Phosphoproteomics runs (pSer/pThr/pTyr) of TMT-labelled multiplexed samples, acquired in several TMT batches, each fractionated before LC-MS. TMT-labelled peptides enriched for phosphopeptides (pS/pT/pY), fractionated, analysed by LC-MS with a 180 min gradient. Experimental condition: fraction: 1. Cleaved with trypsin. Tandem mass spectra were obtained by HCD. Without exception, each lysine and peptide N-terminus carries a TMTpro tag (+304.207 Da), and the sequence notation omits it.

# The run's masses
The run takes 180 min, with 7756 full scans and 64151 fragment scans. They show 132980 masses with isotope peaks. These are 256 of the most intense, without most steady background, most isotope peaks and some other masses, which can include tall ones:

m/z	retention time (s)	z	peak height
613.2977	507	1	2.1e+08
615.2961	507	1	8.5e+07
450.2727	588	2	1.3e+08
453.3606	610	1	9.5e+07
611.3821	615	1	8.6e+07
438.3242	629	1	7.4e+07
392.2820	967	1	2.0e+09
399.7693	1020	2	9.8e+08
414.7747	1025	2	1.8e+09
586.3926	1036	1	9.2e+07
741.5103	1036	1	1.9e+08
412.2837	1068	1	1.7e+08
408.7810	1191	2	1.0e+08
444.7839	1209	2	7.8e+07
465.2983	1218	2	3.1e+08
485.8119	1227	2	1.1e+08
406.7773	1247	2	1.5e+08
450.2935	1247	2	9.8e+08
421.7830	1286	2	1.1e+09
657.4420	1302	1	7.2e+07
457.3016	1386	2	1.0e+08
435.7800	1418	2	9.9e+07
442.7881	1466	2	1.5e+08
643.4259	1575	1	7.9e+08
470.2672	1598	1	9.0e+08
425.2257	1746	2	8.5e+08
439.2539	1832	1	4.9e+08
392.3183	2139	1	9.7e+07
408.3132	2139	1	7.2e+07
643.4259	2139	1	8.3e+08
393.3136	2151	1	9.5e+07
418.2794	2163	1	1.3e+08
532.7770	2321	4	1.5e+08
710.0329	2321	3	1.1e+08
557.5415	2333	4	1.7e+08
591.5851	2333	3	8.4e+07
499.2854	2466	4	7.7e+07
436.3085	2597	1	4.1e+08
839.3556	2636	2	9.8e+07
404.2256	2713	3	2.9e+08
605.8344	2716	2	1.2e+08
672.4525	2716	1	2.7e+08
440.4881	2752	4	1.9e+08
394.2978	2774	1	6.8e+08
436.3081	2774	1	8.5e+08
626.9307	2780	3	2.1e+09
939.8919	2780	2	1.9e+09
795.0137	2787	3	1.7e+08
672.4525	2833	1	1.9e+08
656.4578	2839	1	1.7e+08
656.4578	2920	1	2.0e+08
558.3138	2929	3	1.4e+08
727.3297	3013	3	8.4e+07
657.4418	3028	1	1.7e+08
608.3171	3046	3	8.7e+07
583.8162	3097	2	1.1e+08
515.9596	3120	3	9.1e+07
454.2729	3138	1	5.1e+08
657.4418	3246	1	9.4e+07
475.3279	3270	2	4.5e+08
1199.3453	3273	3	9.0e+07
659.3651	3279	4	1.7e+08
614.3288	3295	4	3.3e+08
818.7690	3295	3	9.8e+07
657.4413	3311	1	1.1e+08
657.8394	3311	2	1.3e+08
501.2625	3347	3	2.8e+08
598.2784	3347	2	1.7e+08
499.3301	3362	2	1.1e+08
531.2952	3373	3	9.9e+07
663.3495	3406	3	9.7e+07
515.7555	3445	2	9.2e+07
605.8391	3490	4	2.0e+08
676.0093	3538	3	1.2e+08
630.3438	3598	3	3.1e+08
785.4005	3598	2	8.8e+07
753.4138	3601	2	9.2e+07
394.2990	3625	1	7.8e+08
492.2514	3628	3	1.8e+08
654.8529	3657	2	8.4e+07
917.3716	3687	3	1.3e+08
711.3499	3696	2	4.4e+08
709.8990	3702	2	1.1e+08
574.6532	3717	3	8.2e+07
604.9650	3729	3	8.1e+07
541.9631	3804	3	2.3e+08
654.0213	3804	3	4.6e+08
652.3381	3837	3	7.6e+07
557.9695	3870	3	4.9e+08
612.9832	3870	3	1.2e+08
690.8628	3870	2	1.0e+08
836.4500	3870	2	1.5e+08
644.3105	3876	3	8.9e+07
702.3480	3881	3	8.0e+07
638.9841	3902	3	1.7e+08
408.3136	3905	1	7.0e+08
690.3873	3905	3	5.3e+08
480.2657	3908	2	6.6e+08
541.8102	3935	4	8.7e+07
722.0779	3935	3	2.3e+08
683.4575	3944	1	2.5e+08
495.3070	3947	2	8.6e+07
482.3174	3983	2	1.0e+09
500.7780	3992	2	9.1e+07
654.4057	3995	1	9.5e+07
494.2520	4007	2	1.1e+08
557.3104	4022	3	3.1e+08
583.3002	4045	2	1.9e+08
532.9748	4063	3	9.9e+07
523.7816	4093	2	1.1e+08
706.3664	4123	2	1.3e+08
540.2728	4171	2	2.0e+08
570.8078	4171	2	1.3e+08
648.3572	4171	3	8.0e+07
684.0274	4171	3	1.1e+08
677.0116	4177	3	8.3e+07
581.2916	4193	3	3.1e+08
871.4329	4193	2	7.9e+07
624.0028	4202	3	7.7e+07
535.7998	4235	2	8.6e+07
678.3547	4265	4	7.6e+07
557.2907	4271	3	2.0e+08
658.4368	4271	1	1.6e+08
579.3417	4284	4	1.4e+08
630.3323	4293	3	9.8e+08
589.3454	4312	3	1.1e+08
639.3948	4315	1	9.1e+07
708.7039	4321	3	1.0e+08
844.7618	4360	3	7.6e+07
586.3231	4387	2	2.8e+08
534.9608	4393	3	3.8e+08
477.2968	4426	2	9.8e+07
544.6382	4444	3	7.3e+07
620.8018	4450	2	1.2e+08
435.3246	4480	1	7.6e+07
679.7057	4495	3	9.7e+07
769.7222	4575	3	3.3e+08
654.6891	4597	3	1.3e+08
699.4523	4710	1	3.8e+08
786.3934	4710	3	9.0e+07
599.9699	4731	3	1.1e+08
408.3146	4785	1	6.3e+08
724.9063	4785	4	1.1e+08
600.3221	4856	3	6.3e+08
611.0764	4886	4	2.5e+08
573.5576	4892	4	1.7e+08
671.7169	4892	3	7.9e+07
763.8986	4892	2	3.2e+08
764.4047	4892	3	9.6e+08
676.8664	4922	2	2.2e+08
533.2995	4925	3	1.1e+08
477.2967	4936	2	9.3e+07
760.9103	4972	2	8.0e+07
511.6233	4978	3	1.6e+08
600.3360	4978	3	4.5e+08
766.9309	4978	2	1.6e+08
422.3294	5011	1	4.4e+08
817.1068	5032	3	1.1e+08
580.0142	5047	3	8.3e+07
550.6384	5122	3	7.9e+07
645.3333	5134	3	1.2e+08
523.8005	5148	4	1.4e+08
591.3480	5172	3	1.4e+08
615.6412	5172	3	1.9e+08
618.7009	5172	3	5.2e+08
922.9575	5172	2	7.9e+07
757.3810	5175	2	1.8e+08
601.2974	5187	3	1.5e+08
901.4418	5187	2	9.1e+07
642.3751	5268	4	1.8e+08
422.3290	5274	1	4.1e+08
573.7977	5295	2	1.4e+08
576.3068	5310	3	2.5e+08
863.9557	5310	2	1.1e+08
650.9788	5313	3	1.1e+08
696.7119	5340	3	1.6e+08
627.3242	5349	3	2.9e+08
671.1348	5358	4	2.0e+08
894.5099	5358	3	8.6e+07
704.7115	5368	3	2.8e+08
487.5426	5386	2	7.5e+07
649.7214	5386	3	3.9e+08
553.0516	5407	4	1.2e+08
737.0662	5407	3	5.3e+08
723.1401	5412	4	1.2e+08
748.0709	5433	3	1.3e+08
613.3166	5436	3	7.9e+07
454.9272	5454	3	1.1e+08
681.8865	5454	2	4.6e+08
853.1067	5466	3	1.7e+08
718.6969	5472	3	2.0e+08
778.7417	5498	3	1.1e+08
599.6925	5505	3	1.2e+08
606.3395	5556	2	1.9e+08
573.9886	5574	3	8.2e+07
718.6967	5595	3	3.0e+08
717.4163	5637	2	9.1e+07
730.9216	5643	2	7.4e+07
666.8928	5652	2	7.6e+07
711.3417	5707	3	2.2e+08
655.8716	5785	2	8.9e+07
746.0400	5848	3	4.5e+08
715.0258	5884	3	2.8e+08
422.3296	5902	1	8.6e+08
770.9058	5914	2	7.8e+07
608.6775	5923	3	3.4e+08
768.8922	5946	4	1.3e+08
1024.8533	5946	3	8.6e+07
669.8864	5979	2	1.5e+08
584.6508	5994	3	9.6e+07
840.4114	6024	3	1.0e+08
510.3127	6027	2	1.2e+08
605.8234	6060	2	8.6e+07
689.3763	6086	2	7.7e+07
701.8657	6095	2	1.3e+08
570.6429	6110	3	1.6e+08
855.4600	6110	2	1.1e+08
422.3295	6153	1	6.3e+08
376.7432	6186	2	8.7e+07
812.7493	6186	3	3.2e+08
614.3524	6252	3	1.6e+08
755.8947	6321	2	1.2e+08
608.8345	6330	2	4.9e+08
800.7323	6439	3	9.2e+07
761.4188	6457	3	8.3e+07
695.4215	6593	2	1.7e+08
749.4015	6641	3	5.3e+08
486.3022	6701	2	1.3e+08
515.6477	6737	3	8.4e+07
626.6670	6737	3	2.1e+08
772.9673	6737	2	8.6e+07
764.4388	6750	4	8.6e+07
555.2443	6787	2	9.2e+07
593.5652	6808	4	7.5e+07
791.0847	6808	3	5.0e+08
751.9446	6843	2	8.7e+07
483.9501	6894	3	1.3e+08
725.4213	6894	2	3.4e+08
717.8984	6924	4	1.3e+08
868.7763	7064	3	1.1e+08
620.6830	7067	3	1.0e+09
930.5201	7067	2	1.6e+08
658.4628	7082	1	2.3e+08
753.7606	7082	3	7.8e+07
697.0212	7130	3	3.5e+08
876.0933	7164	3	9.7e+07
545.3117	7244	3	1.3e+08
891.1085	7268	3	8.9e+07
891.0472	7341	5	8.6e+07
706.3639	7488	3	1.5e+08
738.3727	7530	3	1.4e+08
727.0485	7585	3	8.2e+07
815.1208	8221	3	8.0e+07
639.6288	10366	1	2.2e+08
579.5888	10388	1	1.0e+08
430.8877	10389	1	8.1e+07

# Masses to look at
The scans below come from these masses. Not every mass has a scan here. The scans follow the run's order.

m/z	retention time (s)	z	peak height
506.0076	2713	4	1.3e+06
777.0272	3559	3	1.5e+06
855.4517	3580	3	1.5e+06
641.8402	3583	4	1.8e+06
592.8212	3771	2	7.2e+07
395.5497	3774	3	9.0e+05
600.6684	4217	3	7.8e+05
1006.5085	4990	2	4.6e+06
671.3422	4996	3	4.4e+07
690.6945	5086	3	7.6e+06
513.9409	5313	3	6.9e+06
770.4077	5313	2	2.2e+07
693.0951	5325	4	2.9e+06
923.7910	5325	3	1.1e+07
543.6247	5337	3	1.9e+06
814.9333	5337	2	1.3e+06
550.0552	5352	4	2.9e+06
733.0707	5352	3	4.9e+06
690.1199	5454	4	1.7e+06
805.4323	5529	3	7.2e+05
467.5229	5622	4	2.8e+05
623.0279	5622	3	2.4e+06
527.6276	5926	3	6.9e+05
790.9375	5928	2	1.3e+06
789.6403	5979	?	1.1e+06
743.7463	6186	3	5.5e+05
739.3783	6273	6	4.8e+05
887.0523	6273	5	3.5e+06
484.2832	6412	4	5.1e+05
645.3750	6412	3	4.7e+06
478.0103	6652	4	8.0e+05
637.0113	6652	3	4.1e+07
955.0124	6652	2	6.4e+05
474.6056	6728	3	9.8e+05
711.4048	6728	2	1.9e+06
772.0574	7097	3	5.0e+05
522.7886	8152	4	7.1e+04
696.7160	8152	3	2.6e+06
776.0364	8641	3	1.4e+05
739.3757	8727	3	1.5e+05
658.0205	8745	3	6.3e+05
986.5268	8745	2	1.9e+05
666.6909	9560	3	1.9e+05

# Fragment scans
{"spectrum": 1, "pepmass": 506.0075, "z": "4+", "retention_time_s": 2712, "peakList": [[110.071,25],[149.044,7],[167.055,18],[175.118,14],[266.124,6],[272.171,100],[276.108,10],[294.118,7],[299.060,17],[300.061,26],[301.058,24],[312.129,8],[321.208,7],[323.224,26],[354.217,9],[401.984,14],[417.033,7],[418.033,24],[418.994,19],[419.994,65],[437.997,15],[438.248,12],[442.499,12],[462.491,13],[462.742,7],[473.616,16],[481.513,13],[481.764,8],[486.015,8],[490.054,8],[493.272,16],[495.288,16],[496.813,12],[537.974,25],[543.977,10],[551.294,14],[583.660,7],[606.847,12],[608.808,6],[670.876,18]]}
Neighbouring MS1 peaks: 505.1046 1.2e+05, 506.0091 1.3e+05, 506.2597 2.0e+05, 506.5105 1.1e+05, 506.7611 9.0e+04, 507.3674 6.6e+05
Possible sequences: {"SSHQTELEVPRT[+79.9663]PR": "speculative, 30%"}
Peak labels: immonium H 110.071, y_1 175.118, y_2 272.171, y_6-H3PO4(2+) 354.217, precursor-H3PO4(4+) 481.513, precursor-H3PO4(4+) 13C 481.764, b_8(2+) 608.808

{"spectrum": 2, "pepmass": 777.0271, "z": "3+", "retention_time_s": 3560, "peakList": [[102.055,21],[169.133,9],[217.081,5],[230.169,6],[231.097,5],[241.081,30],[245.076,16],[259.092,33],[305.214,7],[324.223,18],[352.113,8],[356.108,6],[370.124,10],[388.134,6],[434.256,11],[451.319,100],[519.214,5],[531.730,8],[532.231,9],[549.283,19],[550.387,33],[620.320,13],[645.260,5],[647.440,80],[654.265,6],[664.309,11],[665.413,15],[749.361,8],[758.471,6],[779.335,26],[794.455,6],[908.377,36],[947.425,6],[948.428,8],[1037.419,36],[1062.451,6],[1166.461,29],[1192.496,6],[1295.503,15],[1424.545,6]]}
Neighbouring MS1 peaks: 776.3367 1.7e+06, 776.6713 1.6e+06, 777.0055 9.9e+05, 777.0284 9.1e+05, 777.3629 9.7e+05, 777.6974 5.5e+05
Possible sequences: {"EDDDEEEEEEEPVK": "firm, 99%"}
Peak labels: immonium E 102.055, internal DE-CO 217.081, internal EE-CO 231.097, internal EE-H2O 241.081, internal DE 245.076, internal EE 259.092, tag ion 305.214, y_3(2+) 324.223, internal EEE-H2O 370.124, internal EEE 388.134, b_1 434.256, y_1 451.319, b_2 549.283, y_2 550.387, y_3 647.440, b_3 664.309, y_4-H2O 758.471, b_4 779.335, b_5 908.377, b_6 1037.419, b_7 1166.461, b_8 1295.503, b_9 1424.545

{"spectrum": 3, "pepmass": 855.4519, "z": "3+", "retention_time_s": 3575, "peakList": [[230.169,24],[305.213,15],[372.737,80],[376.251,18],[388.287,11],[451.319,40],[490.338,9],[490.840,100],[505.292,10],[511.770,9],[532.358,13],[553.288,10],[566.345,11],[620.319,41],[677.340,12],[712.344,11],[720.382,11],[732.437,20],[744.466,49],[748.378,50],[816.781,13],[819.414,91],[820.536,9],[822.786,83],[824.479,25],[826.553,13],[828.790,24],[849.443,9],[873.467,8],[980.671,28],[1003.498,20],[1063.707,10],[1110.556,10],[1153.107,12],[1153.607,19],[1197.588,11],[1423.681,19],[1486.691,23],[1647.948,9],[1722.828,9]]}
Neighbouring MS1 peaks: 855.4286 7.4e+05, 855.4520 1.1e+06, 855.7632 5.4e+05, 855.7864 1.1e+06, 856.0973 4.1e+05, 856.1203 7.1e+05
Possible sequences: {"AEDGAAPSPSSET[+79.9663]PKK": "firm, 98%"}
Peak labels: tag ion 305.213, b_1 376.251, y_1 451.319, y_3(2+) 490.840, b_2 505.292, y_4-H3PO4(2+) 532.358, b_3 620.319, b_4 677.340, a_5 720.382, y_8-H3PO4(2+) 732.437, b_5 748.378, b_6 819.414, precursor-H3PO4(3+) 822.786, y_10-H3PO4(2+) 824.479, precursor-H2O(3+) 849.443, y_10(2+) 873.467, y_3 980.671, b_8 1003.498, y_4-H3PO4 1063.707, b_13-H3PO4 1486.691, y_10-H3PO4 1647.948

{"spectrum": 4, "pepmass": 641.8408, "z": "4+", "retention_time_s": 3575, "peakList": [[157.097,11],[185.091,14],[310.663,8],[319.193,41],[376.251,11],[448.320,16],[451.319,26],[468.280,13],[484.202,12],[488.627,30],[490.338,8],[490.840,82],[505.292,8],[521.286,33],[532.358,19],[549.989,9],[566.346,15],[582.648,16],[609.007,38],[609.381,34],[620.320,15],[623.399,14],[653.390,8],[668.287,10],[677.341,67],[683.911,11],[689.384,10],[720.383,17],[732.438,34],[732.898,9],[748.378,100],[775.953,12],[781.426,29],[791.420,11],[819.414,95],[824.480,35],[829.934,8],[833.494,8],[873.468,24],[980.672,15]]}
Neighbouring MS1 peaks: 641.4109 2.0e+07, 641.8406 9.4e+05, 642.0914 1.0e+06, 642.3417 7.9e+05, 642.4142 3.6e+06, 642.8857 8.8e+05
The same neutral mass as scan 3, in a different charge state and at about the same time. Recurring here: scan 3's b_3, b_4, b_5, b_6, y_1, y_3, y_3(2+) and y_10(2+).
Possible sequences: {"AEDGAAPSPSSET[+79.9663]PKK": "good, 95%"}
Peak labels: internal PS-CO 157.097, internal PS 185.091, b_1 376.251, y_1 451.319, y_3(2+) 490.840, b_2 505.292, y_8(3+) 521.286, y_4-H3PO4(2+) 532.358, y_10(3+) 582.648, b_3 620.320, b_4 677.341, y_7-H3PO4(2+) 683.911, y_6(2+) 689.384, a_5 720.383, y_8-H3PO4(2+) 732.438, y_7(2+) 732.898, b_5 748.378, y_9-H3PO4(2+) 775.953, y_8(2+) 781.426, a_6 791.420, b_6 819.414, y_10-H3PO4(2+) 824.480, y_10(2+) 873.468, y_3 980.672

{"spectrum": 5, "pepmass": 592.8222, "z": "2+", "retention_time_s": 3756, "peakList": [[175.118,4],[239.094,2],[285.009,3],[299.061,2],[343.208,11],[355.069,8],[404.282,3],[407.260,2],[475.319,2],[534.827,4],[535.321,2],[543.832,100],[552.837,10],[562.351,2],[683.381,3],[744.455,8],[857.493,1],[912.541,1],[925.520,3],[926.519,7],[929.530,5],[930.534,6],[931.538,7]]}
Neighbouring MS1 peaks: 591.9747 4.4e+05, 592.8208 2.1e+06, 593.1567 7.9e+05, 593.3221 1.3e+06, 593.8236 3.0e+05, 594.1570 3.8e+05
Possible sequences: {"VASLS[+79.9663]PAR": "good, 95%"}
Peak labels: y_1 175.118, y_3 343.208, b_1 404.282, b_2 475.319, precursor-H3PO4(2+) 543.832, b_3 562.351, y_7-H3PO4 683.381, b_5-H3PO4 744.455, b_7-H3PO4 912.541

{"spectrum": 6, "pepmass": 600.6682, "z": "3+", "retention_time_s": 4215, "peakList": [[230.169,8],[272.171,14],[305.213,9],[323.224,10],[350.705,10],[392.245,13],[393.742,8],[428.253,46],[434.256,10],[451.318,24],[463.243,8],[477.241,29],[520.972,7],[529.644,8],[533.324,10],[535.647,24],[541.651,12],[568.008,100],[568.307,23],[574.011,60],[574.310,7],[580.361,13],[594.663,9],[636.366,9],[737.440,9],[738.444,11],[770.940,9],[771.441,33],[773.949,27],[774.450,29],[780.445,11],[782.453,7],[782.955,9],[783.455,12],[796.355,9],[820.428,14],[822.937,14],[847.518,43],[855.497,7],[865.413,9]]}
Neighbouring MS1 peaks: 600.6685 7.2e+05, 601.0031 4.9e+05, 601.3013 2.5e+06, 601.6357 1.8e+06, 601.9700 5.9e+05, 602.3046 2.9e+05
Possible sequences: {"EVPRS[+79.9663]PGIEK": "firm, 99%"}
Peak labels: tag ion 305.213, b_4(2+) 393.742, b_5-H3PO4(2+) 428.253, b_1 434.256, y_1 451.318, b_5(2+) 477.241, b_2 533.324, precursor-H3PO4(3+) 568.008, y_2 580.361, precursor-H2O(3+) 594.663, y_5 847.518, b_5-H3PO4 855.497

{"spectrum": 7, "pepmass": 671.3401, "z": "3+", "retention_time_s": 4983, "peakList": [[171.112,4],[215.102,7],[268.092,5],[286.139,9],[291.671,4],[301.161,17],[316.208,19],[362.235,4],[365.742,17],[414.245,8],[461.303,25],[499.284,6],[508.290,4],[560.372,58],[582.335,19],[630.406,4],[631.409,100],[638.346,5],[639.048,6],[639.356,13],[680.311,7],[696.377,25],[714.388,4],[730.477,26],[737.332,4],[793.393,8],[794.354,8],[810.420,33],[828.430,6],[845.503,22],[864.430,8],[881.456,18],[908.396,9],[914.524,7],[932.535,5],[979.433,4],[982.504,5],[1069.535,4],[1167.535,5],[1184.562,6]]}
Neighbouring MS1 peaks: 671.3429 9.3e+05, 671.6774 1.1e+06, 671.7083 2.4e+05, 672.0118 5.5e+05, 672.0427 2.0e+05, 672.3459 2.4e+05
Possible sequences: {"GVVAVDSTANGGPALGS[+79.9663]R": "good, 95%"}
Peak labels: internal VA 171.112, internal VD 215.102, internal AVD 286.139, y_6-H3PO4(2+) 291.671, y_3-H3PO4 301.161, b_1 362.235, y_4-H3PO4 414.245, b_2 461.303, b_3 560.372, y_6-H3PO4 582.335, b_4 631.409, y_7-H3PO4 639.356, y_6 680.311, y_8-H3PO4 696.377, b_5 730.477, y_7 737.332, y_8 794.354, y_9-H3PO4 810.420, b_6 845.503, y_10-H3PO4 881.456, y_9 908.396, b_7-H2O 914.524, b_7 932.535, y_10 979.433, y_11-H3PO4 982.504, y_12-H3PO4 1069.535, y_13-H3PO4 1184.562

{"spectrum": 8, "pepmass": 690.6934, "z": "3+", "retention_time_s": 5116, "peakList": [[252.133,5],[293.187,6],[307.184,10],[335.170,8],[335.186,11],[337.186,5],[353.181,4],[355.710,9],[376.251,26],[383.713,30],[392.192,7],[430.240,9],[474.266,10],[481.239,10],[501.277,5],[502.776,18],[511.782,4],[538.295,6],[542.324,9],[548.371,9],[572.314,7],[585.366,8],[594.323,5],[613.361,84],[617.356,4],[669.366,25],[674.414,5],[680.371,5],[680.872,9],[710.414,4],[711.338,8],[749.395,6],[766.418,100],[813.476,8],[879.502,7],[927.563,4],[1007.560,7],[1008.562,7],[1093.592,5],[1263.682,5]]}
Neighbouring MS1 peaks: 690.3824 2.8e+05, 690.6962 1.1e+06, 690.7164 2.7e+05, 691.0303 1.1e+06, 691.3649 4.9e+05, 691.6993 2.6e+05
Possible sequences: {"APS[+79.9663]APPGTGALPPAAPTGR": "firm, 98%"}
Peak labels: internal PPG 252.133, y_7(2+) 335.186, internal PPAA 337.186, internal PPGT 353.181, b_1 376.251, y_8(2+) 383.713, y_4 430.240, internal PPGTGA 481.239, y_5 501.277, b_3-H3PO4 542.324, y_6 572.314, b_4-H3PO4 613.361, y_7 669.366, y_15(2+) 680.371, b_5-H3PO4 710.414, b_4 711.338, y_8-NH3 749.395, y_8 766.418, y_9 879.502, y_11 1007.560, y_11 13C 1008.562, b_10-H3PO4 1093.592

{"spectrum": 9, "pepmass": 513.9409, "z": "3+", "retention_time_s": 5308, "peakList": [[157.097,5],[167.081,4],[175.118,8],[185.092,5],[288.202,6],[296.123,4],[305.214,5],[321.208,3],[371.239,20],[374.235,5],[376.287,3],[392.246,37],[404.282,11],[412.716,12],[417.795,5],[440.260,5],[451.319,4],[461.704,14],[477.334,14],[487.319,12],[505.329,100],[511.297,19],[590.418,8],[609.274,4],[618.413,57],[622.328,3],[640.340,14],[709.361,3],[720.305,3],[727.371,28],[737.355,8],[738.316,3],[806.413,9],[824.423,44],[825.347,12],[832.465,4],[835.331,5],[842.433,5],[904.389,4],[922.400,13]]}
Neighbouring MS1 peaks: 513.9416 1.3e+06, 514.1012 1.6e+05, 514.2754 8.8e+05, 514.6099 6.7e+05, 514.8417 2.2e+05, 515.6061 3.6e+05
Possible sequences: {"SILPSEAS[+79.9663]PVR": "firm, 98%"}
Peak labels: internal PS-CO 157.097, internal PS-H2O 167.081, y_1 175.118, internal PS 185.092, tag ion 305.214, y_3 371.239, b_1 392.246, y_8-H3PO4(2+) 412.716, y_4-H3PO4 440.260, y_8(2+) 461.704, a_2 477.334, b_2-H2O 487.319, b_2 505.329, y_5-H3PO4 511.297, a_3 590.418, y_5 609.274, b_3 618.413, y_6-H3PO4 640.340, y_6-H2O 720.305, y_7-H3PO4 727.371, y_6 738.316, y_8-H3PO4 824.423, y_7 825.347, y_8-H2O 904.389, y_8 922.400

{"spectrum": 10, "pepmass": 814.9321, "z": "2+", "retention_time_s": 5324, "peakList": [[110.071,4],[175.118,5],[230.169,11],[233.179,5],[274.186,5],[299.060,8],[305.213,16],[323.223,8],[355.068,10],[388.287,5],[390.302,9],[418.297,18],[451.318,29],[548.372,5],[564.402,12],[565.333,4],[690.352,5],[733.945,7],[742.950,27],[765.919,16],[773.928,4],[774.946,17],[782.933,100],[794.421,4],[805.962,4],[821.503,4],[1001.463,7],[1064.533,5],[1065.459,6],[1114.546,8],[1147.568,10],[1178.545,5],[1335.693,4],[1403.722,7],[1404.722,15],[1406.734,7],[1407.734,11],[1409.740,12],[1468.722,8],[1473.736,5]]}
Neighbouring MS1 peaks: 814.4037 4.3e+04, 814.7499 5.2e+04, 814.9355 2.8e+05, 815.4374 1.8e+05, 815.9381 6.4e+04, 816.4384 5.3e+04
Possible sequences: {"LM[+15.9949]Y[+79.9663]QELK": "firm, 99%"}
Peak labels: tag ion 305.213, a_1 390.302, b_1 418.297, y_1 451.318, y_2 564.402, b_2 565.333, precursor-CH4SO(2+) 782.933, y_4 821.503, b_5-CH4SO 1001.463, y_5 1064.533, b_5 1065.459, b_6-CH4SO 1114.546, y_6-CH4SO 1147.568, b_6 1178.545

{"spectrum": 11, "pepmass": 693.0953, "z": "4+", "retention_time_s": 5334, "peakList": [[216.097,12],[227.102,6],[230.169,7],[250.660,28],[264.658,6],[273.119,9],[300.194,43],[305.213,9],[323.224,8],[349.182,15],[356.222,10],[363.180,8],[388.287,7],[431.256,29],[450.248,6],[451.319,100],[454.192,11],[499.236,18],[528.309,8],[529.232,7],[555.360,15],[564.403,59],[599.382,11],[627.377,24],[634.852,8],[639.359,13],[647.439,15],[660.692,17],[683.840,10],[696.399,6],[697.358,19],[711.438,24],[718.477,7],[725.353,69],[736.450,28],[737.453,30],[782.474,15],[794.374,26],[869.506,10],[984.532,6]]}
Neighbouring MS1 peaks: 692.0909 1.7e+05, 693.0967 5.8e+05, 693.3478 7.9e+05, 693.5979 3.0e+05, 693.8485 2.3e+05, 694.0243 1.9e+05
Possible sequences: {"GS[+79.9663]PVSQGSSVSLNSNDSAM[+15.9949]LK": "good, 90%"}
Peak labels: internal SQ 216.097, internal SQG 273.119, tag ion 305.213, y_3(2+) 356.222, b_2-H3PO4 431.256, y_1 451.319, b_3-H3PO4 528.309, b_2 529.232, y_2 564.403, b_4-H3PO4 627.377, y_3-CH4SO 647.439, a_4 697.358, y_3 711.438, y_4-CH4SO 718.477, b_4 725.353, y_4 782.474, b_5-H2O 794.374, y_5 869.506, y_6 984.532

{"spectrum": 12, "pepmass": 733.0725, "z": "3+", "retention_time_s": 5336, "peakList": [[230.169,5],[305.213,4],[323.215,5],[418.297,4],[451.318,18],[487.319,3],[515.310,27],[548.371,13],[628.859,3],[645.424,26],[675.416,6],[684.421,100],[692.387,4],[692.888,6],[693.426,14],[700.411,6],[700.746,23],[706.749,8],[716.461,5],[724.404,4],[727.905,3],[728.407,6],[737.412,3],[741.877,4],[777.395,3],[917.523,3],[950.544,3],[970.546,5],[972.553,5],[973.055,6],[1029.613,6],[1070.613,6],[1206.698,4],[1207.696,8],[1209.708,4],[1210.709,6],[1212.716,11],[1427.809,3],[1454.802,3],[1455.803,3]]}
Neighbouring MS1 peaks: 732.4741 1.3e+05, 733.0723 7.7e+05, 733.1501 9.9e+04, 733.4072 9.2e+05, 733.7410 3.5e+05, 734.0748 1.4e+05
Possible sequences: {"FRPLQT[+79.9663]PEQAPPK": "good, 90%"}
Peak labels: tag ion 305.213, y_3(2+) 323.215, y_1 451.318, b_6-H3PO4(2+) 515.310, y_2 548.371, y_3 645.424, b_9-H3PO4(2+) 692.387, b_9-H3PO4(2+) 13C 692.888, precursor-H3PO4(3+) 700.411, y_4 716.461, b_10-H3PO4(2+) 727.905, b_6-H3PO4 1029.613, y_7 1070.613, b_10-H3PO4 1454.802, b_10-H3PO4 13C 1455.803

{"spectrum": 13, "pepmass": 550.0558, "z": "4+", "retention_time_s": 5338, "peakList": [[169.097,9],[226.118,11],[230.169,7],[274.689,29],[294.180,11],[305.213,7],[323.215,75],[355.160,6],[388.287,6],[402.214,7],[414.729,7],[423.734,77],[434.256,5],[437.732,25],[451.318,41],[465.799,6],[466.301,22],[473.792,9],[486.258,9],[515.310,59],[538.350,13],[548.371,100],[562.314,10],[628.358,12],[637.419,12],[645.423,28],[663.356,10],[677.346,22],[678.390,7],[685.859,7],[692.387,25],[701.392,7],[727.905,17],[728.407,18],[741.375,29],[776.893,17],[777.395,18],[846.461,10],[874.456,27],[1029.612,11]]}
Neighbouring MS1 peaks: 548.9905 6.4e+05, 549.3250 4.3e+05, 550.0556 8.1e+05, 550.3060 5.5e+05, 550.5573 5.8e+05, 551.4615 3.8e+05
The same neutral mass as scan 12, in a different charge state and at about the same time. Recurring here: that scan's y_1, y_2, y_3 and y_3(2+).
Possible sequences: {"FRPLQT[+79.9663]PEQAPPK": "firm, 98%"}
Peak labels: internal AP 169.097, y_2(2+) 274.689, tag ion 305.213, y_3(2+) 323.215, internal PEQ 355.160, y_1 451.318, b_5(2+) 473.792, b_6-H3PO4(2+) 515.310, y_2 548.371, b_8-H3PO4(2+) 628.358, y_3 645.423, b_8(2+) 677.346, b_9-H3PO4(2+) 692.387, b_10-H3PO4(2+) 727.905, b_10-H3PO4(2+) 13C 728.407, b_9(2+) 741.375, b_10(2+) 776.893, b_10(2+) 13C 777.395, b_6-H3PO4 1029.612

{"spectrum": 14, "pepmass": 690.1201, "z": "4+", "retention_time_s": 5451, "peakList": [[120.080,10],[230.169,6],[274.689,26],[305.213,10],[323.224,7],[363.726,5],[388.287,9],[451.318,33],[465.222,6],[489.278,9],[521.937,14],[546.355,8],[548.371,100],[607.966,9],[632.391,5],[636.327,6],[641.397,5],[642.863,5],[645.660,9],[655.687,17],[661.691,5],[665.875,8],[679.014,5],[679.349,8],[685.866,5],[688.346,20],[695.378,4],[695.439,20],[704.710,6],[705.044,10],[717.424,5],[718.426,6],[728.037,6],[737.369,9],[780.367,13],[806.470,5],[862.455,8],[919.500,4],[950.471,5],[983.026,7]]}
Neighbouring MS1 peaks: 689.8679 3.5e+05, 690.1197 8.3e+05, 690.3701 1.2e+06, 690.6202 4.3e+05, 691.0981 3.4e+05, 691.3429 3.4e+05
Possible sequences: {"SRS[+79.9663]VDKSDEELQFPK": "tentative, 40%", "S[+79.9663]RSVDKSDEELQFPK": "tentative, 40%", "SRSVDKS[+79.9663]DEELQFPK": "speculative, 10%"}
Localization is not certain.
Peak labels for the leading candidate: immonium F 120.080, y_2(2+) 274.689, tag ion 305.213, y_1 451.318, b_5(2+) 465.222, b_8(3+) 521.937, y_2 548.371, b_10(3+) 607.966, b_6-H3PO4(2+) 632.391, b_11(3+) 645.660, precursor-NH3(4+) 685.866, b_12(3+) 688.346, y_3 695.439, b_13(3+) 737.369, y_4-NH3 806.470, b_10-H3PO4(2+) 862.455, b_12-H3PO4(2+) 983.026

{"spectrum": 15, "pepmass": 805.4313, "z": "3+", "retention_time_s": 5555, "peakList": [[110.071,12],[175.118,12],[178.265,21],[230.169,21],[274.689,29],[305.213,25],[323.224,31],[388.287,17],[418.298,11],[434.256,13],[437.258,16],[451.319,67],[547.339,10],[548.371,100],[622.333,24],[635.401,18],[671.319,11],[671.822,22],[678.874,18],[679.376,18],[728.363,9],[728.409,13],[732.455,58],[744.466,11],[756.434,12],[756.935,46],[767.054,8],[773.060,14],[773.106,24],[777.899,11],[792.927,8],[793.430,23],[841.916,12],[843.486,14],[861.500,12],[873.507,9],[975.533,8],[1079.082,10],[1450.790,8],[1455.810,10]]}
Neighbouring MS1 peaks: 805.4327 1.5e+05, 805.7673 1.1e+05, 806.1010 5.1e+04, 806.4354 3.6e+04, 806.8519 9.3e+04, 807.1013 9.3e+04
Possible sequences: {"TRLS[+79.9663]EPGTDLVEPSPK": "fair, 70%", "T[+79.9663]RLSEPGTDLVEPSPK": "speculative, 20%"}
Localization is not certain.
Peak labels for the leading candidate: y_2(2+) 274.689, tag ion 305.213, b_5-H3PO4(2+) 437.258, y_1 451.319, y_2 548.371, b_9-H3PO4(2+) 622.333, y_3 635.401, b_9(2+) 671.319, b_10-H3PO4(2+) 678.874, b_10-H3PO4(2+) 13C 679.376, b_11-H3PO4(2+) 728.409, y_4 732.455, b_4-H3PO4 744.466, b_12-H3PO4(2+) 792.927, b_12(2+) 841.916, y_5-H2O 843.486, y_5 861.500, b_5-H3PO4 873.507, b_11-H3PO4 1455.810

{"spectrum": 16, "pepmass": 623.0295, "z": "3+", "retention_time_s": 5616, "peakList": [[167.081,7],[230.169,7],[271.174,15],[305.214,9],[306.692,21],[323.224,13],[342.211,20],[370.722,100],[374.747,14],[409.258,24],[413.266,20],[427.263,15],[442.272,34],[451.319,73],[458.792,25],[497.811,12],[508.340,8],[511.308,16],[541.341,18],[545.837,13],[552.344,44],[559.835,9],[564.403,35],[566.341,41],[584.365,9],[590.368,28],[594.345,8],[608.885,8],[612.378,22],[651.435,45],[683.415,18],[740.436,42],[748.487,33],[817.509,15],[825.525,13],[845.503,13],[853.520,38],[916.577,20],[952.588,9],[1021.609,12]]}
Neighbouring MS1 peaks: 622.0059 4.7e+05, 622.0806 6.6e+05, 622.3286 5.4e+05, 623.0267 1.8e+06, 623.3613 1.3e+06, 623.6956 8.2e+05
Possible sequences: {"HVAAGLVS[+79.9663]PSLK": "firm, 99%"}
Peak labels: b_2(2+) 271.174, tag ion 305.214, b_3(2+) 306.692, b_4(2+) 342.211, b_5(2+) 370.722, y_4(2+) 374.747, y_5-H3PO4(2+) 409.258, b_6(2+) 427.263, b_1 442.272, y_1 451.319, y_6-H3PO4(2+) 458.792, b_8-H3PO4(2+) 511.308, b_2 541.341, b_9-H3PO4(2+) 559.835, y_2 564.403, precursor-H3PO4(3+) 590.368, b_3 612.378, y_3 651.435, b_4 683.415, b_5 740.436, y_4 748.487, y_5-H3PO4 817.509, a_6 825.525, b_6 853.520, y_6-H3PO4 916.577, b_7 952.588, b_8-H3PO4 1021.609

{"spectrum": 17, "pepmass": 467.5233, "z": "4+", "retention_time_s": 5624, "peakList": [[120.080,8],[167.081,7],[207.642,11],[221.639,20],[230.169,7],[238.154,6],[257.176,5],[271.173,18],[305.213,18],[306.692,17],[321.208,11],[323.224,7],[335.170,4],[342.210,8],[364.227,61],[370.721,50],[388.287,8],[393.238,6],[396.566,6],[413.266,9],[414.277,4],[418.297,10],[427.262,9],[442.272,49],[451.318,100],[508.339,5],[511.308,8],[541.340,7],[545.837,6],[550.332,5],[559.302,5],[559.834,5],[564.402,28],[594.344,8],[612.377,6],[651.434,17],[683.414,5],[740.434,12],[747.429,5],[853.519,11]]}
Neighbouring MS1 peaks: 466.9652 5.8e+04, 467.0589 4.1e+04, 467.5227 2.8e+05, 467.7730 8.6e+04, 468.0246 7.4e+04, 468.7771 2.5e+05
Same neutral mass as scan 16, in a different charge state and at about the same time. Recurring here: scan 16's b_4(2+), b_5, b_5(2+), b_6, b_6(2+), y_1, y_2 and y_3.
Possible sequences: {"HVAAGLVS[+79.9663]PSLK": "firm, 99%"}
Peak labels: b_1(2+) 221.639, b_2(2+) 271.173, tag ion 305.213, b_3(2+) 306.692, b_4(2+) 342.210, b_5(2+) 370.721, a_1 414.277, b_6(2+) 427.262, b_1 442.272, y_1 451.318, b_8-H3PO4(2+) 511.308, b_2 541.340, b_9-H3PO4(2+) 559.834, y_2 564.402, b_3 612.377, y_3 651.434, b_4 683.414, b_5 740.434, b_6 853.519

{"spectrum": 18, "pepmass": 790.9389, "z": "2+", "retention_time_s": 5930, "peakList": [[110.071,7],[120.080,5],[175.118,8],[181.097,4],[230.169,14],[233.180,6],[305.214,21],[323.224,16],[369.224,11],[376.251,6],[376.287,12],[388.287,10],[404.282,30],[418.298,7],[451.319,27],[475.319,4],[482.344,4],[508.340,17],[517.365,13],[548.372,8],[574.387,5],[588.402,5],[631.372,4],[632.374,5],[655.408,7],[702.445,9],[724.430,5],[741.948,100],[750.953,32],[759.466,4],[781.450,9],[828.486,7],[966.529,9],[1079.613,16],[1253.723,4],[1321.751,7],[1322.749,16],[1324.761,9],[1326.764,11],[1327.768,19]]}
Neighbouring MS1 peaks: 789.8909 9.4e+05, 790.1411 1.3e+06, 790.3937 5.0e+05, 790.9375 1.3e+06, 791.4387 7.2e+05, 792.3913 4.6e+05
Possible sequences: {"VLGQGS[+79.9663]FGK": "firm, 99%"}
Peak labels: immonium F 120.080, tag ion 305.214, a_1 376.287, b_1 404.282, y_1 451.319, y_2 508.340, b_2 517.365, b_3 574.387, y_3 655.408, b_4 702.445, y_4-H3PO4 724.430, precursor-H3PO4(2+) 741.948, b_5 759.466, y_5-H3PO4 781.450, b_6-H3PO4 828.486, y_7-H3PO4 966.529, y_8-H3PO4 1079.613

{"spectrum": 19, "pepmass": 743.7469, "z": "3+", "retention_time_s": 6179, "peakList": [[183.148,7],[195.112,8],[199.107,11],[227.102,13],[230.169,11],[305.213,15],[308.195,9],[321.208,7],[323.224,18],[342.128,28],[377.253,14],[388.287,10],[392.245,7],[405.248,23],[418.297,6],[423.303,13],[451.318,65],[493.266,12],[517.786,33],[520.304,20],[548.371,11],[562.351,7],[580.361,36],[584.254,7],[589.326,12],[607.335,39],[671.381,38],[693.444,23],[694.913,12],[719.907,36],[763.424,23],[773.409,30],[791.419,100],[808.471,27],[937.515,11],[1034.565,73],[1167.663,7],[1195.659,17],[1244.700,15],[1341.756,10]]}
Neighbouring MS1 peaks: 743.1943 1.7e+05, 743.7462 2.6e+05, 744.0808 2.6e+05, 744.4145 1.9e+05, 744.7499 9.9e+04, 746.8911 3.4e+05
Possible sequences: {"SQSPSPPPLPEDLEK": "firm, 99%"}
Peak labels: internal PP 195.112, internal PE-CO 199.107, internal PE 227.102, tag ion 305.213, internal PPL 308.195, internal PED 342.128, b_1 392.245, internal PPPL 405.248, y_1 451.318, y_6(2+) 517.786, b_2 520.304, y_2-H2O 562.351, y_2 580.361, internal PEDLE 584.254, b_3-H2O 589.326, b_3 607.335, y_9(2+) 671.381, y_3 693.444, y_10(2+) 719.907, y_11(2+) 763.424, b_5-H2O 773.409, b_5 791.419, y_4 808.471, y_5 937.515, y_6 1034.565, a_9 1167.663, b_9 1195.659, y_8 1244.700, y_9 1341.756

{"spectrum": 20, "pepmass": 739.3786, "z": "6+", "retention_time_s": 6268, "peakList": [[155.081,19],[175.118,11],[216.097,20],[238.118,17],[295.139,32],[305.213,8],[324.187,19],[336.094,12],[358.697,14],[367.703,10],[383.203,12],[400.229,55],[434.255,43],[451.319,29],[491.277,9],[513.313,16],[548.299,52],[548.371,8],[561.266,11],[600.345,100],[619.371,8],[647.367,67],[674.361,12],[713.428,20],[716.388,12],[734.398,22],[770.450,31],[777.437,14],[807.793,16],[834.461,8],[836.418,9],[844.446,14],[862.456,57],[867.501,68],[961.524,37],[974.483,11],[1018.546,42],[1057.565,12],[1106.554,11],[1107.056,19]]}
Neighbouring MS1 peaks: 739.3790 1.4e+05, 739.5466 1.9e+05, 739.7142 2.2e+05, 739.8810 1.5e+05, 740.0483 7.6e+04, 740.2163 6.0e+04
Possible sequences: {"GEGVSQVGPGT[+79.9663]PPAPES[+79.9663]PRKPISGVQGNDPGISLPQR": "tentative, 45%", "GEGVSQVGPGTPPAPES[+79.9663]PRKPIS[+79.9663]GVQGNDPGISLPQR": "speculative, 15%", "GEGVSQVGPGT[+79.9663]PPAPESPRKPIS[+79.9663]GVQGNDPGISLPQR": "speculative, 15%"}
Localization is not certain.
Peak labels for the leading candidate: internal GP 155.081, y_1 175.118, internal SQ 216.097, tag ion 305.213, internal PGT[+79.9663] 336.094, y_3-NH3 383.203, y_3 400.229, y_8(2+) 434.255, b_2 491.277, y_4 513.313, b_3 548.299, y_5 600.345, a_4 619.371, b_4 647.367, y_6 713.428, b_5-H2O 716.388, b_5 734.398, y_7 770.450, a_6 834.461, b_6-H2O 844.446, b_6 862.456, y_8 867.501, b_7 961.524, b_8 1018.546

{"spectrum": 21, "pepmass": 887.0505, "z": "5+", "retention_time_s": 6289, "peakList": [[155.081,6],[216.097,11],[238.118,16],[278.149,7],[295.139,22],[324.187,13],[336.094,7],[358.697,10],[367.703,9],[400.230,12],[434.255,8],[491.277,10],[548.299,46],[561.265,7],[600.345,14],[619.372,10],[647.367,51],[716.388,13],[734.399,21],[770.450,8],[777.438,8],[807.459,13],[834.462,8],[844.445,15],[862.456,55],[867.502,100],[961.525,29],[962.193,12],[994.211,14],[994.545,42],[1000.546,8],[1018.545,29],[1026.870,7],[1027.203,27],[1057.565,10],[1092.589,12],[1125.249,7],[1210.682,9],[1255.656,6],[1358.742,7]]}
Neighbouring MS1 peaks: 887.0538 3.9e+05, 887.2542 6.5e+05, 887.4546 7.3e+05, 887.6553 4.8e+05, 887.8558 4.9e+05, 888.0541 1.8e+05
Possible sequences: {"GEGVSQVGPGT[+79.9663]PPAPES[+79.9663]PRKPISGVQGNDPGISLPQR": "fair, 70%", "GEGVSQVGPGT[+79.9663]PPAPESPRKPIS[+79.9663]GVQGNDPGISLPQR": "speculative, 5%"}
Localization is not certain.
Peak labels for the leading candidate: internal GP 155.081, internal SQ 216.097, internal PGT[+79.9663] 336.094, y_3 400.230, y_8(2+) 434.255, b_2 491.277, b_3 548.299, y_5 600.345, a_4 619.372, b_4 647.367, b_5-H2O 716.388, b_5 734.399, y_7 770.450, y_20(3+) 807.459, a_6 834.462, b_6-H2O 844.445, b_6 862.456, y_8 867.502, b_7 961.525, b_8 1018.545, y_26(3+) 1026.870, y_20(2+) 1210.682, b_11-H3PO4 1255.656

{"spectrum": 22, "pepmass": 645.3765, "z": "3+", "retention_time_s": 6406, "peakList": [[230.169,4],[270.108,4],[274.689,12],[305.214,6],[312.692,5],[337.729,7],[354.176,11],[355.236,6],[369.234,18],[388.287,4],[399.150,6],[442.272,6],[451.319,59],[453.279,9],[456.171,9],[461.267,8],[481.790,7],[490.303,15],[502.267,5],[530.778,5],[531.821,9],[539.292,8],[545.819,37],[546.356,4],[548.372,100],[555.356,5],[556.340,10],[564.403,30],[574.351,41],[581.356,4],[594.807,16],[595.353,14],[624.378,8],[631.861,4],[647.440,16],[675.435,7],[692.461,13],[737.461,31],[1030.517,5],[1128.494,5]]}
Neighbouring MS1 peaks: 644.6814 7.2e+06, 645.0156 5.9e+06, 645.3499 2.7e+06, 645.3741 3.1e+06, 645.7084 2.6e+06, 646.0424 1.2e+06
Possible sequences: {"HLS[+79.9663]LPAGQVVPK": "firm, 99%"}
Peak labels: y_2(2+) 274.689, tag ion 305.214, b_3-H3PO4(2+) 312.692, internal PAGQ 354.176, b_4-H3PO4(2+) 369.234, b_1 442.272, y_1 451.319, b_6-H3PO4(2+) 453.279, b_7-H3PO4(2+) 481.790, b_6(2+) 502.267, b_7(2+) 530.778, b_8-H3PO4(2+) 545.819, y_2 548.372, b_2 555.356, b_8(2+) 594.807, b_9-H3PO4(2+) 595.353, b_3-H3PO4 624.378, y_3 647.440, b_4-H3PO4 737.461

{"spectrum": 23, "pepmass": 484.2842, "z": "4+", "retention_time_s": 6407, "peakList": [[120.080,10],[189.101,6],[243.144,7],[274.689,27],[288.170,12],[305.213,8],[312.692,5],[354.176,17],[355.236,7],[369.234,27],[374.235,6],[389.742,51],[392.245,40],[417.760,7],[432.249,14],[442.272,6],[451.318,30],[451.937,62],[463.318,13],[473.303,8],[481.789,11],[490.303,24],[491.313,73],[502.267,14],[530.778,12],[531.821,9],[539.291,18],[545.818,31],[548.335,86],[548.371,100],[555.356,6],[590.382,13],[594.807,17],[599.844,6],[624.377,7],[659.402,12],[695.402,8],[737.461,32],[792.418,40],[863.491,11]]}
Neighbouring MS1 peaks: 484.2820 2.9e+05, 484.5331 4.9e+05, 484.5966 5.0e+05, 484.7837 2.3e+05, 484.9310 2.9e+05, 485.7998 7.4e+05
The same neutral mass as scan 22, at another charge and at about the same time. Recurring here: scan 22's b_1, b_2, b_6(2+), b_7(2+), b_8(2+), y_1, y_2 and y_2(2+).
Possible sequences: {"HLS[+79.9663]LPAGQVVPK": "firm, 99%"}
Peak labels: y_2(2+) 274.689, tag ion 305.213, b_3-H3PO4(2+) 312.692, internal PAGQ 354.176, b_4-H3PO4(2+) 369.234, b_5-H3PO4(2+) 417.760, b_1 442.272, y_1 451.318, b_7-H3PO4(2+) 481.789, b_6(2+) 502.267, b_7(2+) 530.778, b_8-H3PO4(2+) 545.818, y_2 548.371, b_2 555.356, b_8(2+) 594.807, b_3-H3PO4 624.377, b_4-H3PO4 737.461

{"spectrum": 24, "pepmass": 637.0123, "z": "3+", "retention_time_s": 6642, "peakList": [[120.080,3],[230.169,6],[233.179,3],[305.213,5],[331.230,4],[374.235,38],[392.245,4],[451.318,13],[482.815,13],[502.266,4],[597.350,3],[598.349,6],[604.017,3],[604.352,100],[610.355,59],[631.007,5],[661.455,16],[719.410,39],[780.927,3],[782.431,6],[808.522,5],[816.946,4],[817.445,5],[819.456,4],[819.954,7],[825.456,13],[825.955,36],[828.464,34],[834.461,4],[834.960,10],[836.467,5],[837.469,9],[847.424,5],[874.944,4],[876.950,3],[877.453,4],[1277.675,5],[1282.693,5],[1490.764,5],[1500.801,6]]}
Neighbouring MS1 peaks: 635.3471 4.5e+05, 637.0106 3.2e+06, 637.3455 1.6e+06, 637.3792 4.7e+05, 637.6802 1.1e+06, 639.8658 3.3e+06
Possible sequences: {"S[+79.9663]PFNDRFPLK": "firm, 98%"}
Peak labels: immonium F 120.080, tag ion 305.213, y_3(2+) 331.230, y_1 451.318, y_5(2+) 482.815, b_6-H3PO4(2+) 502.266, y_7(2+) 597.350, precursor-H3PO4(3+) 604.352, precursor-H2O(3+) 631.007, y_3 661.455, y_9(2+) 719.410, y_4 808.522, b_5-H3PO4 847.424

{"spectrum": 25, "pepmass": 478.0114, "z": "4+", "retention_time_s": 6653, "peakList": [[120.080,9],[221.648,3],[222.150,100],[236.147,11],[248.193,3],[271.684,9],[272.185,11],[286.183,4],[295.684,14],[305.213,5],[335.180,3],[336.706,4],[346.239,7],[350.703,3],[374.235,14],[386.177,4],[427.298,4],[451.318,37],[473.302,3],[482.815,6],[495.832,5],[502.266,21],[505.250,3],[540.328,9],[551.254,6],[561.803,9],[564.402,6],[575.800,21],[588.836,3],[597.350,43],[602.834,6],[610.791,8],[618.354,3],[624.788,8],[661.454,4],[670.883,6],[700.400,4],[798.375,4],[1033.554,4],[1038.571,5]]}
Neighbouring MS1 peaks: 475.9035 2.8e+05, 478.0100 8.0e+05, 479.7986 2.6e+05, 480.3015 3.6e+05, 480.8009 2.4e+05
The same neutral mass as scan 24, in a different charge state and at about the same time. The peaks in common include that scan's y_1, y_3, y_5(2+) and y_7(2+).
Possible sequences: {"S[+79.9663]PFNDRFPLK": "firm, 99%"}
Peak labels: immonium F 120.080, tag ion 305.213, internal NDR 386.177, y_1 451.318, y_5(2+) 482.815, b_6-H3PO4(2+) 502.266, y_6(2+) 540.328, b_6(2+) 551.254, y_2 564.402, b_7-H3PO4(2+) 575.800, y_7-NH3(2+) 588.836, y_7(2+) 597.350, b_3-H3PO4 618.354, b_7(2+) 624.788, y_3 661.454, y_8(2+) 670.883

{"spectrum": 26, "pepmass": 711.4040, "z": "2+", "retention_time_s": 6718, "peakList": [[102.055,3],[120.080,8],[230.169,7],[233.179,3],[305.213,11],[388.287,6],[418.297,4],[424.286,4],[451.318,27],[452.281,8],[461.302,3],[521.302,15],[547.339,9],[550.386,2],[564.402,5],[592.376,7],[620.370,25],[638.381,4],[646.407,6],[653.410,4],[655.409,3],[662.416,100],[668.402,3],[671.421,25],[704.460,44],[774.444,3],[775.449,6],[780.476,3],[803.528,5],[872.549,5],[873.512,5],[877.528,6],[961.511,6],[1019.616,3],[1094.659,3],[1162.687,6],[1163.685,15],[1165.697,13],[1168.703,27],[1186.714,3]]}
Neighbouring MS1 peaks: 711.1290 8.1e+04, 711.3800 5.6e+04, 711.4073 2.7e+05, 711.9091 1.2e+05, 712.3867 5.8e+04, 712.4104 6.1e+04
Possible sequences: {"FS[+79.9663]VPGVK": "firm, 99%"}
Peak labels: immonium F 120.080, tag ion 305.213, a_1 424.286, y_1 451.318, b_1 452.281, b_2-H3PO4 521.302, y_2 550.386, b_3-H3PO4 620.370, precursor-H3PO4(2+) 662.416, y_4 704.460, b_5-H3PO4 774.444, y_5 803.528, y_6-H3PO4 872.549, b_6-H3PO4 873.512

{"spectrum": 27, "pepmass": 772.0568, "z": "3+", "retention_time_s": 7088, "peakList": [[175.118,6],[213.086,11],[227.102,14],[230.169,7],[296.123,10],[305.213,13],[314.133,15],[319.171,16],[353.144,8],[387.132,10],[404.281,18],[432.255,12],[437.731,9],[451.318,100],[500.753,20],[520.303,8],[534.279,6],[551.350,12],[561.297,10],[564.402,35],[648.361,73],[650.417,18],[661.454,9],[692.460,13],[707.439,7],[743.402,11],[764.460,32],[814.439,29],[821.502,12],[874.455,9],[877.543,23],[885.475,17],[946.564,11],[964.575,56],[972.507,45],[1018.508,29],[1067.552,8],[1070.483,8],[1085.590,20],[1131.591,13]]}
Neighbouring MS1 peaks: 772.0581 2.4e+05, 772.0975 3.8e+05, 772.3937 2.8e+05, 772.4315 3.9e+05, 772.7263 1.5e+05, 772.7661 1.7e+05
Possible sequences: {"TNQPESGLLSAAS[+79.9663]LEIGSR": "good, 95%"}
Peak labels: y_1 175.118, internal PES-H2O 296.123, tag ion 305.213, internal PES 314.133, y_3 319.171, y_4 432.255, b_2 520.303, y_5 561.297, b_3 648.361, y_7-H3PO4 743.402, y_8-H3PO4 814.439, b_5 874.455, y_9-H3PO4 885.475, y_10-H3PO4 972.507, b_7 1018.508, y_10 1070.483, y_11-H3PO4 1085.590, b_8 1131.591

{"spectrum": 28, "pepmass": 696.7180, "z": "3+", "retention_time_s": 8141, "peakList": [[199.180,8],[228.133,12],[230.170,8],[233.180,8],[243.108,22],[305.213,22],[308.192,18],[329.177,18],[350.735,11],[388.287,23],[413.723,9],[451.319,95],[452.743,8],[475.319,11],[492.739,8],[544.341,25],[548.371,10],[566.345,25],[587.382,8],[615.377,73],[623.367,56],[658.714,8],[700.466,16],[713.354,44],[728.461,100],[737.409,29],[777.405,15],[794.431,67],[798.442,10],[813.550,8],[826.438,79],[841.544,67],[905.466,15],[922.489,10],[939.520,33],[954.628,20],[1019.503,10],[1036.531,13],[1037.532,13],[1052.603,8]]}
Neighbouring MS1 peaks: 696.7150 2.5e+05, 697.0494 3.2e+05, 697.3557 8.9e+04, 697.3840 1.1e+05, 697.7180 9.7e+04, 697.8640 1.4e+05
Possible sequences: {"GIS[+79.9663]ALLLNQGNGDK": "firm, 99%"}
Peak labels: internal LN 228.133, internal NQ 243.108, tag ion 305.213, y_1 451.319, y_6-H2O(2+) 452.743, b_2 475.319, b_3-H3PO4 544.341, y_2 566.345, b_4-H3PO4 615.377, y_3 623.367, b_4 713.354, b_5-H3PO4 728.461, y_4 737.409, y_5-NH3 777.405, y_5 794.431, a_5 798.442, b_5 826.438, b_6-H3PO4 841.544, y_6-NH3 905.466, y_6 922.489, b_6 939.520, b_7-H3PO4 954.628, y_7-NH3 1019.503, y_7 1036.531, y_7 13C 1037.532, b_7 1052.603

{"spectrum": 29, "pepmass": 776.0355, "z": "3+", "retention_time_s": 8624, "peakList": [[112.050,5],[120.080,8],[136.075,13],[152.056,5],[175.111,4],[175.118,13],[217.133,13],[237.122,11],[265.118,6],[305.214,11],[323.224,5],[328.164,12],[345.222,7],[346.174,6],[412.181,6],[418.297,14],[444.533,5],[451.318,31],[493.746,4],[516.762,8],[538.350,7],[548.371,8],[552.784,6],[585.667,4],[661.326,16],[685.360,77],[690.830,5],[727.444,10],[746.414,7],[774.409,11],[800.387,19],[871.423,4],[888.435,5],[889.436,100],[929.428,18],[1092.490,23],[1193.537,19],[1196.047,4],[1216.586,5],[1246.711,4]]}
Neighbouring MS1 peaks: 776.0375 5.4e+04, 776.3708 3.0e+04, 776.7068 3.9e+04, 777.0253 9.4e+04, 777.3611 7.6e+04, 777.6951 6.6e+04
Possible sequences: {"IY[+79.9663]IDPFTYEDPNEAVR": "firm, 99%"}
Peak labels: immonium F 120.080, immonium Y 136.075, y_1 175.118, internal TY-CO 237.122, internal TY 265.118, tag ion 305.214, internal PFT-H2O 328.164, y_3 345.222, internal PFT 346.174, internal PNEA 412.181, b_1 418.297, b_2 661.326, y_6 685.360, a_3 746.414, b_3 774.409, y_7 800.387, b_4-H2O 871.423, b_4 889.436, y_8 929.428, y_9 1092.490, y_10 1193.537, b_7-H2O 1216.586

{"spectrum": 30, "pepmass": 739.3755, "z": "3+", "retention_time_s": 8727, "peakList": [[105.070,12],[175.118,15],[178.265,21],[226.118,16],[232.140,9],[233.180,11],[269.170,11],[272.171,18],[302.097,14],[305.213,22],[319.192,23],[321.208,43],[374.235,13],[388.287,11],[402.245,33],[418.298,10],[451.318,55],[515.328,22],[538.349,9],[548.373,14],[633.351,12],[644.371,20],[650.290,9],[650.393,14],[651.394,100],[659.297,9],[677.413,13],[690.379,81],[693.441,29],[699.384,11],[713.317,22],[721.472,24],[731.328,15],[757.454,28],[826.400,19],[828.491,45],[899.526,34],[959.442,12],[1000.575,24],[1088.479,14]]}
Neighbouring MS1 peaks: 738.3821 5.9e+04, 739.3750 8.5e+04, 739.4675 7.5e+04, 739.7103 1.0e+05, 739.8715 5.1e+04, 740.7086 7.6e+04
Possible sequences: {"TS[+79.9663]ASLDEGATAALELGLGR": "fair, 80%", "T[+79.9663]SASLDEGATAALELGLGR": "speculative, 15%"}
Localization is not certain.
Peak labels for the leading candidate: y_1 175.118, y_2 232.140, internal DEG 302.097, tag ion 305.213, y_4 402.245, y_5 515.328, b_4-H3PO4 633.351, y_6 644.371, b_4-H2O 713.317, b_4 731.328, y_7 757.454, b_5-H2O 826.400, y_8 828.491, y_9 899.526, b_6 959.442, y_10 1000.575, b_7 1088.479

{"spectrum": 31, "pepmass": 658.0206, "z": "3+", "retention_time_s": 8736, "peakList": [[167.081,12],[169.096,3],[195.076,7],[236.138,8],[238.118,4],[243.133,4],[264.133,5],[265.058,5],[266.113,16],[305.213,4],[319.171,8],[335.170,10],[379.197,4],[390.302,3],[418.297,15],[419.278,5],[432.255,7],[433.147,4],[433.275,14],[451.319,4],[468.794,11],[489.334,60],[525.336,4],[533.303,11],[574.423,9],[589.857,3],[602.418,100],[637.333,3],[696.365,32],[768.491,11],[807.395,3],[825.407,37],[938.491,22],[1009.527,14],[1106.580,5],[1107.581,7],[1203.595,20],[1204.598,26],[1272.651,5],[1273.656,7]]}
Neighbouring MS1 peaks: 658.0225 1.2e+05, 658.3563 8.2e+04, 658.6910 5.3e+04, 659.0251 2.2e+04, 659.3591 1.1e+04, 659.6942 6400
Possible sequences: {"LALPS[+79.9663]PALEYTLGSR": "firm, 99%"}
Peak labels: internal PA 169.096, internal LE 243.133, internal PS[+79.9663] 265.058, tag ion 305.213, y_3 319.171, a_1 390.302, b_1 418.297, y_4 432.255, internal PS[+79.9663]PA 433.147, b_2 489.334, y_5 533.303, a_3 574.423, b_3 602.418, y_6 696.365, b_5-H3PO4 768.491, y_7-H2O 807.395, y_7 825.407, y_8 938.491, y_9 1009.527, y_10 1106.580, y_12-H3PO4 1272.651, y_12-H3PO4 13C 1273.656

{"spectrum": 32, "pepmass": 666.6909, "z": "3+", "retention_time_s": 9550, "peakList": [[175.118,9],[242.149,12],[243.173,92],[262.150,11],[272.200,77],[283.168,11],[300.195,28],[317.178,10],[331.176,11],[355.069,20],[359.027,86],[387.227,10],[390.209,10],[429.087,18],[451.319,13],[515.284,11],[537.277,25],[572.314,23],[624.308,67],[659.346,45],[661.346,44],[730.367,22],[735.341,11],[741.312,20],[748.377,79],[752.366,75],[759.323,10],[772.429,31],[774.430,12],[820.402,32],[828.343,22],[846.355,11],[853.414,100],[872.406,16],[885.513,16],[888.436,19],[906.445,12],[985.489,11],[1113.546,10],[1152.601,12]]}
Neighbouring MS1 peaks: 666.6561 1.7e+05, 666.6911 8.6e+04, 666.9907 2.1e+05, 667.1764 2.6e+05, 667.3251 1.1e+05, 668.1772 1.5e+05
Possible sequences: {"S[+79.9663]EASLLQLLSGTPAAR": "fair, 70%", "SEAS[+79.9663]LLQLLSGTPAAR": "speculative, 10%"}
Localization is not certain.
Peak labels for the leading candidate: y_1 175.118, y_6 572.314, y_7 659.346, b_4-H3PO4 661.346, b_4-H2O 741.312, b_4 759.323, y_8 772.429, b_5-H3PO4 774.430, b_5 872.406, y_9 885.513, b_6 985.489, b_7 1113.546

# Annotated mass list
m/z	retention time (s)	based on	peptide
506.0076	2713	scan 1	SSHQTELEVPRT[+79.9663]PR (only a guess)
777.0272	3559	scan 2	EDDDEEEEEEEPVK
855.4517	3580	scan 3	AEDGAAPSPSSET[+79.9663]PKK
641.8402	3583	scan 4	AEDGAAPSPSSET[+79.9663]PKK
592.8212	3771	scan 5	VASLS[+79.9663]PAR
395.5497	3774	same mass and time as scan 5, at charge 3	VASLS[+79.9663]PAR
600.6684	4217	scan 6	EVPRS[+79.9663]PGIEK
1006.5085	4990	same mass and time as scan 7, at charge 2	GVVAVDSTANGGPALGS[+79.9663]R
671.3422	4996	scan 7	GVVAVDSTANGGPALGS[+79.9663]R
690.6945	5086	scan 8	APS[+79.9663]APPGTGALPPAAPTGR
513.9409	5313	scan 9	SILPSEAS[+79.9663]PVR
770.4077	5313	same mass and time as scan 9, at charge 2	SILPSEAS[+79.9663]PVR
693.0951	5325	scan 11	GS[+79.9663]PVSQGSSVSLNSNDSAM[+15.9949]LK
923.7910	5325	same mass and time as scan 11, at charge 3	GS[+79.9663]PVSQGSSVSLNSNDSAM[+15.9949]LK
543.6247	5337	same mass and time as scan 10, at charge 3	LM[+15.9949]Y[+79.9663]QELK
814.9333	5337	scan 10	LM[+15.9949]Y[+79.9663]QELK
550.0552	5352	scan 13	FRPLQT[+79.9663]PEQAPPK
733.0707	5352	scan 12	FRPLQT[+79.9663]PEQAPPK
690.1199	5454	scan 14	SRS[+79.9663]VDKSDEELQFPK (site uncertain)
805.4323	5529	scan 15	TRLS[+79.9663]EPGTDLVEPSPK (site uncertain)
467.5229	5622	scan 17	HVAAGLVS[+79.9663]PSLK
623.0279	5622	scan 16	HVAAGLVS[+79.9663]PSLK
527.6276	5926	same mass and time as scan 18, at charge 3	VLGQGS[+79.9663]FGK
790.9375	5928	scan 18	VLGQGS[+79.9663]FGK
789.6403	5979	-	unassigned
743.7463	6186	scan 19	SQSPSPPPLPEDLEK
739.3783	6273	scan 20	GEGVSQVGPGT[+79.9663]PPAPES[+79.9663]PRKPISGVQGNDPGISLPQR (only a guess)
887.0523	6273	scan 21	GEGVSQVGPGT[+79.9663]PPAPES[+79.9663]PRKPISGVQGNDPGISLPQR (uncertain)
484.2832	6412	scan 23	HLS[+79.9663]LPAGQVVPK
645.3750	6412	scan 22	HLS[+79.9663]LPAGQVVPK
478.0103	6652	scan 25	S[+79.9663]PFNDRFPLK
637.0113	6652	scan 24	S[+79.9663]PFNDRFPLK
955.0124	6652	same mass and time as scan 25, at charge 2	S[+79.9663]PFNDRFPLK
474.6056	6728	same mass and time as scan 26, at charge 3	FS[+79.9663]VPGVK
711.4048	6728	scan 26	FS[+79.9663]VPGVK
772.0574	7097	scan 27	TNQPESGLLSAAS[+79.9663]LEIGSR
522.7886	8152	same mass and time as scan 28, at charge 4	GIS[+79.9663]ALLLNQGNGDK
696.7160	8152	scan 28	GIS[+79.9663]ALLLNQGNGDK
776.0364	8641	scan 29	IY[+79.9663]IDPFTYEDPNEAVR
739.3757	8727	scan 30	TS[+79.9663]ASLDEGATAALELGLGR (site uncertain)
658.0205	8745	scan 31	LALPS[+79.9663]PALEYTLGSR
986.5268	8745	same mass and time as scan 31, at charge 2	LALPS[+79.9663]PALEYTLGSR
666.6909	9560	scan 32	S[+79.9663]EASLLQLLSGTPAAR (uncertain)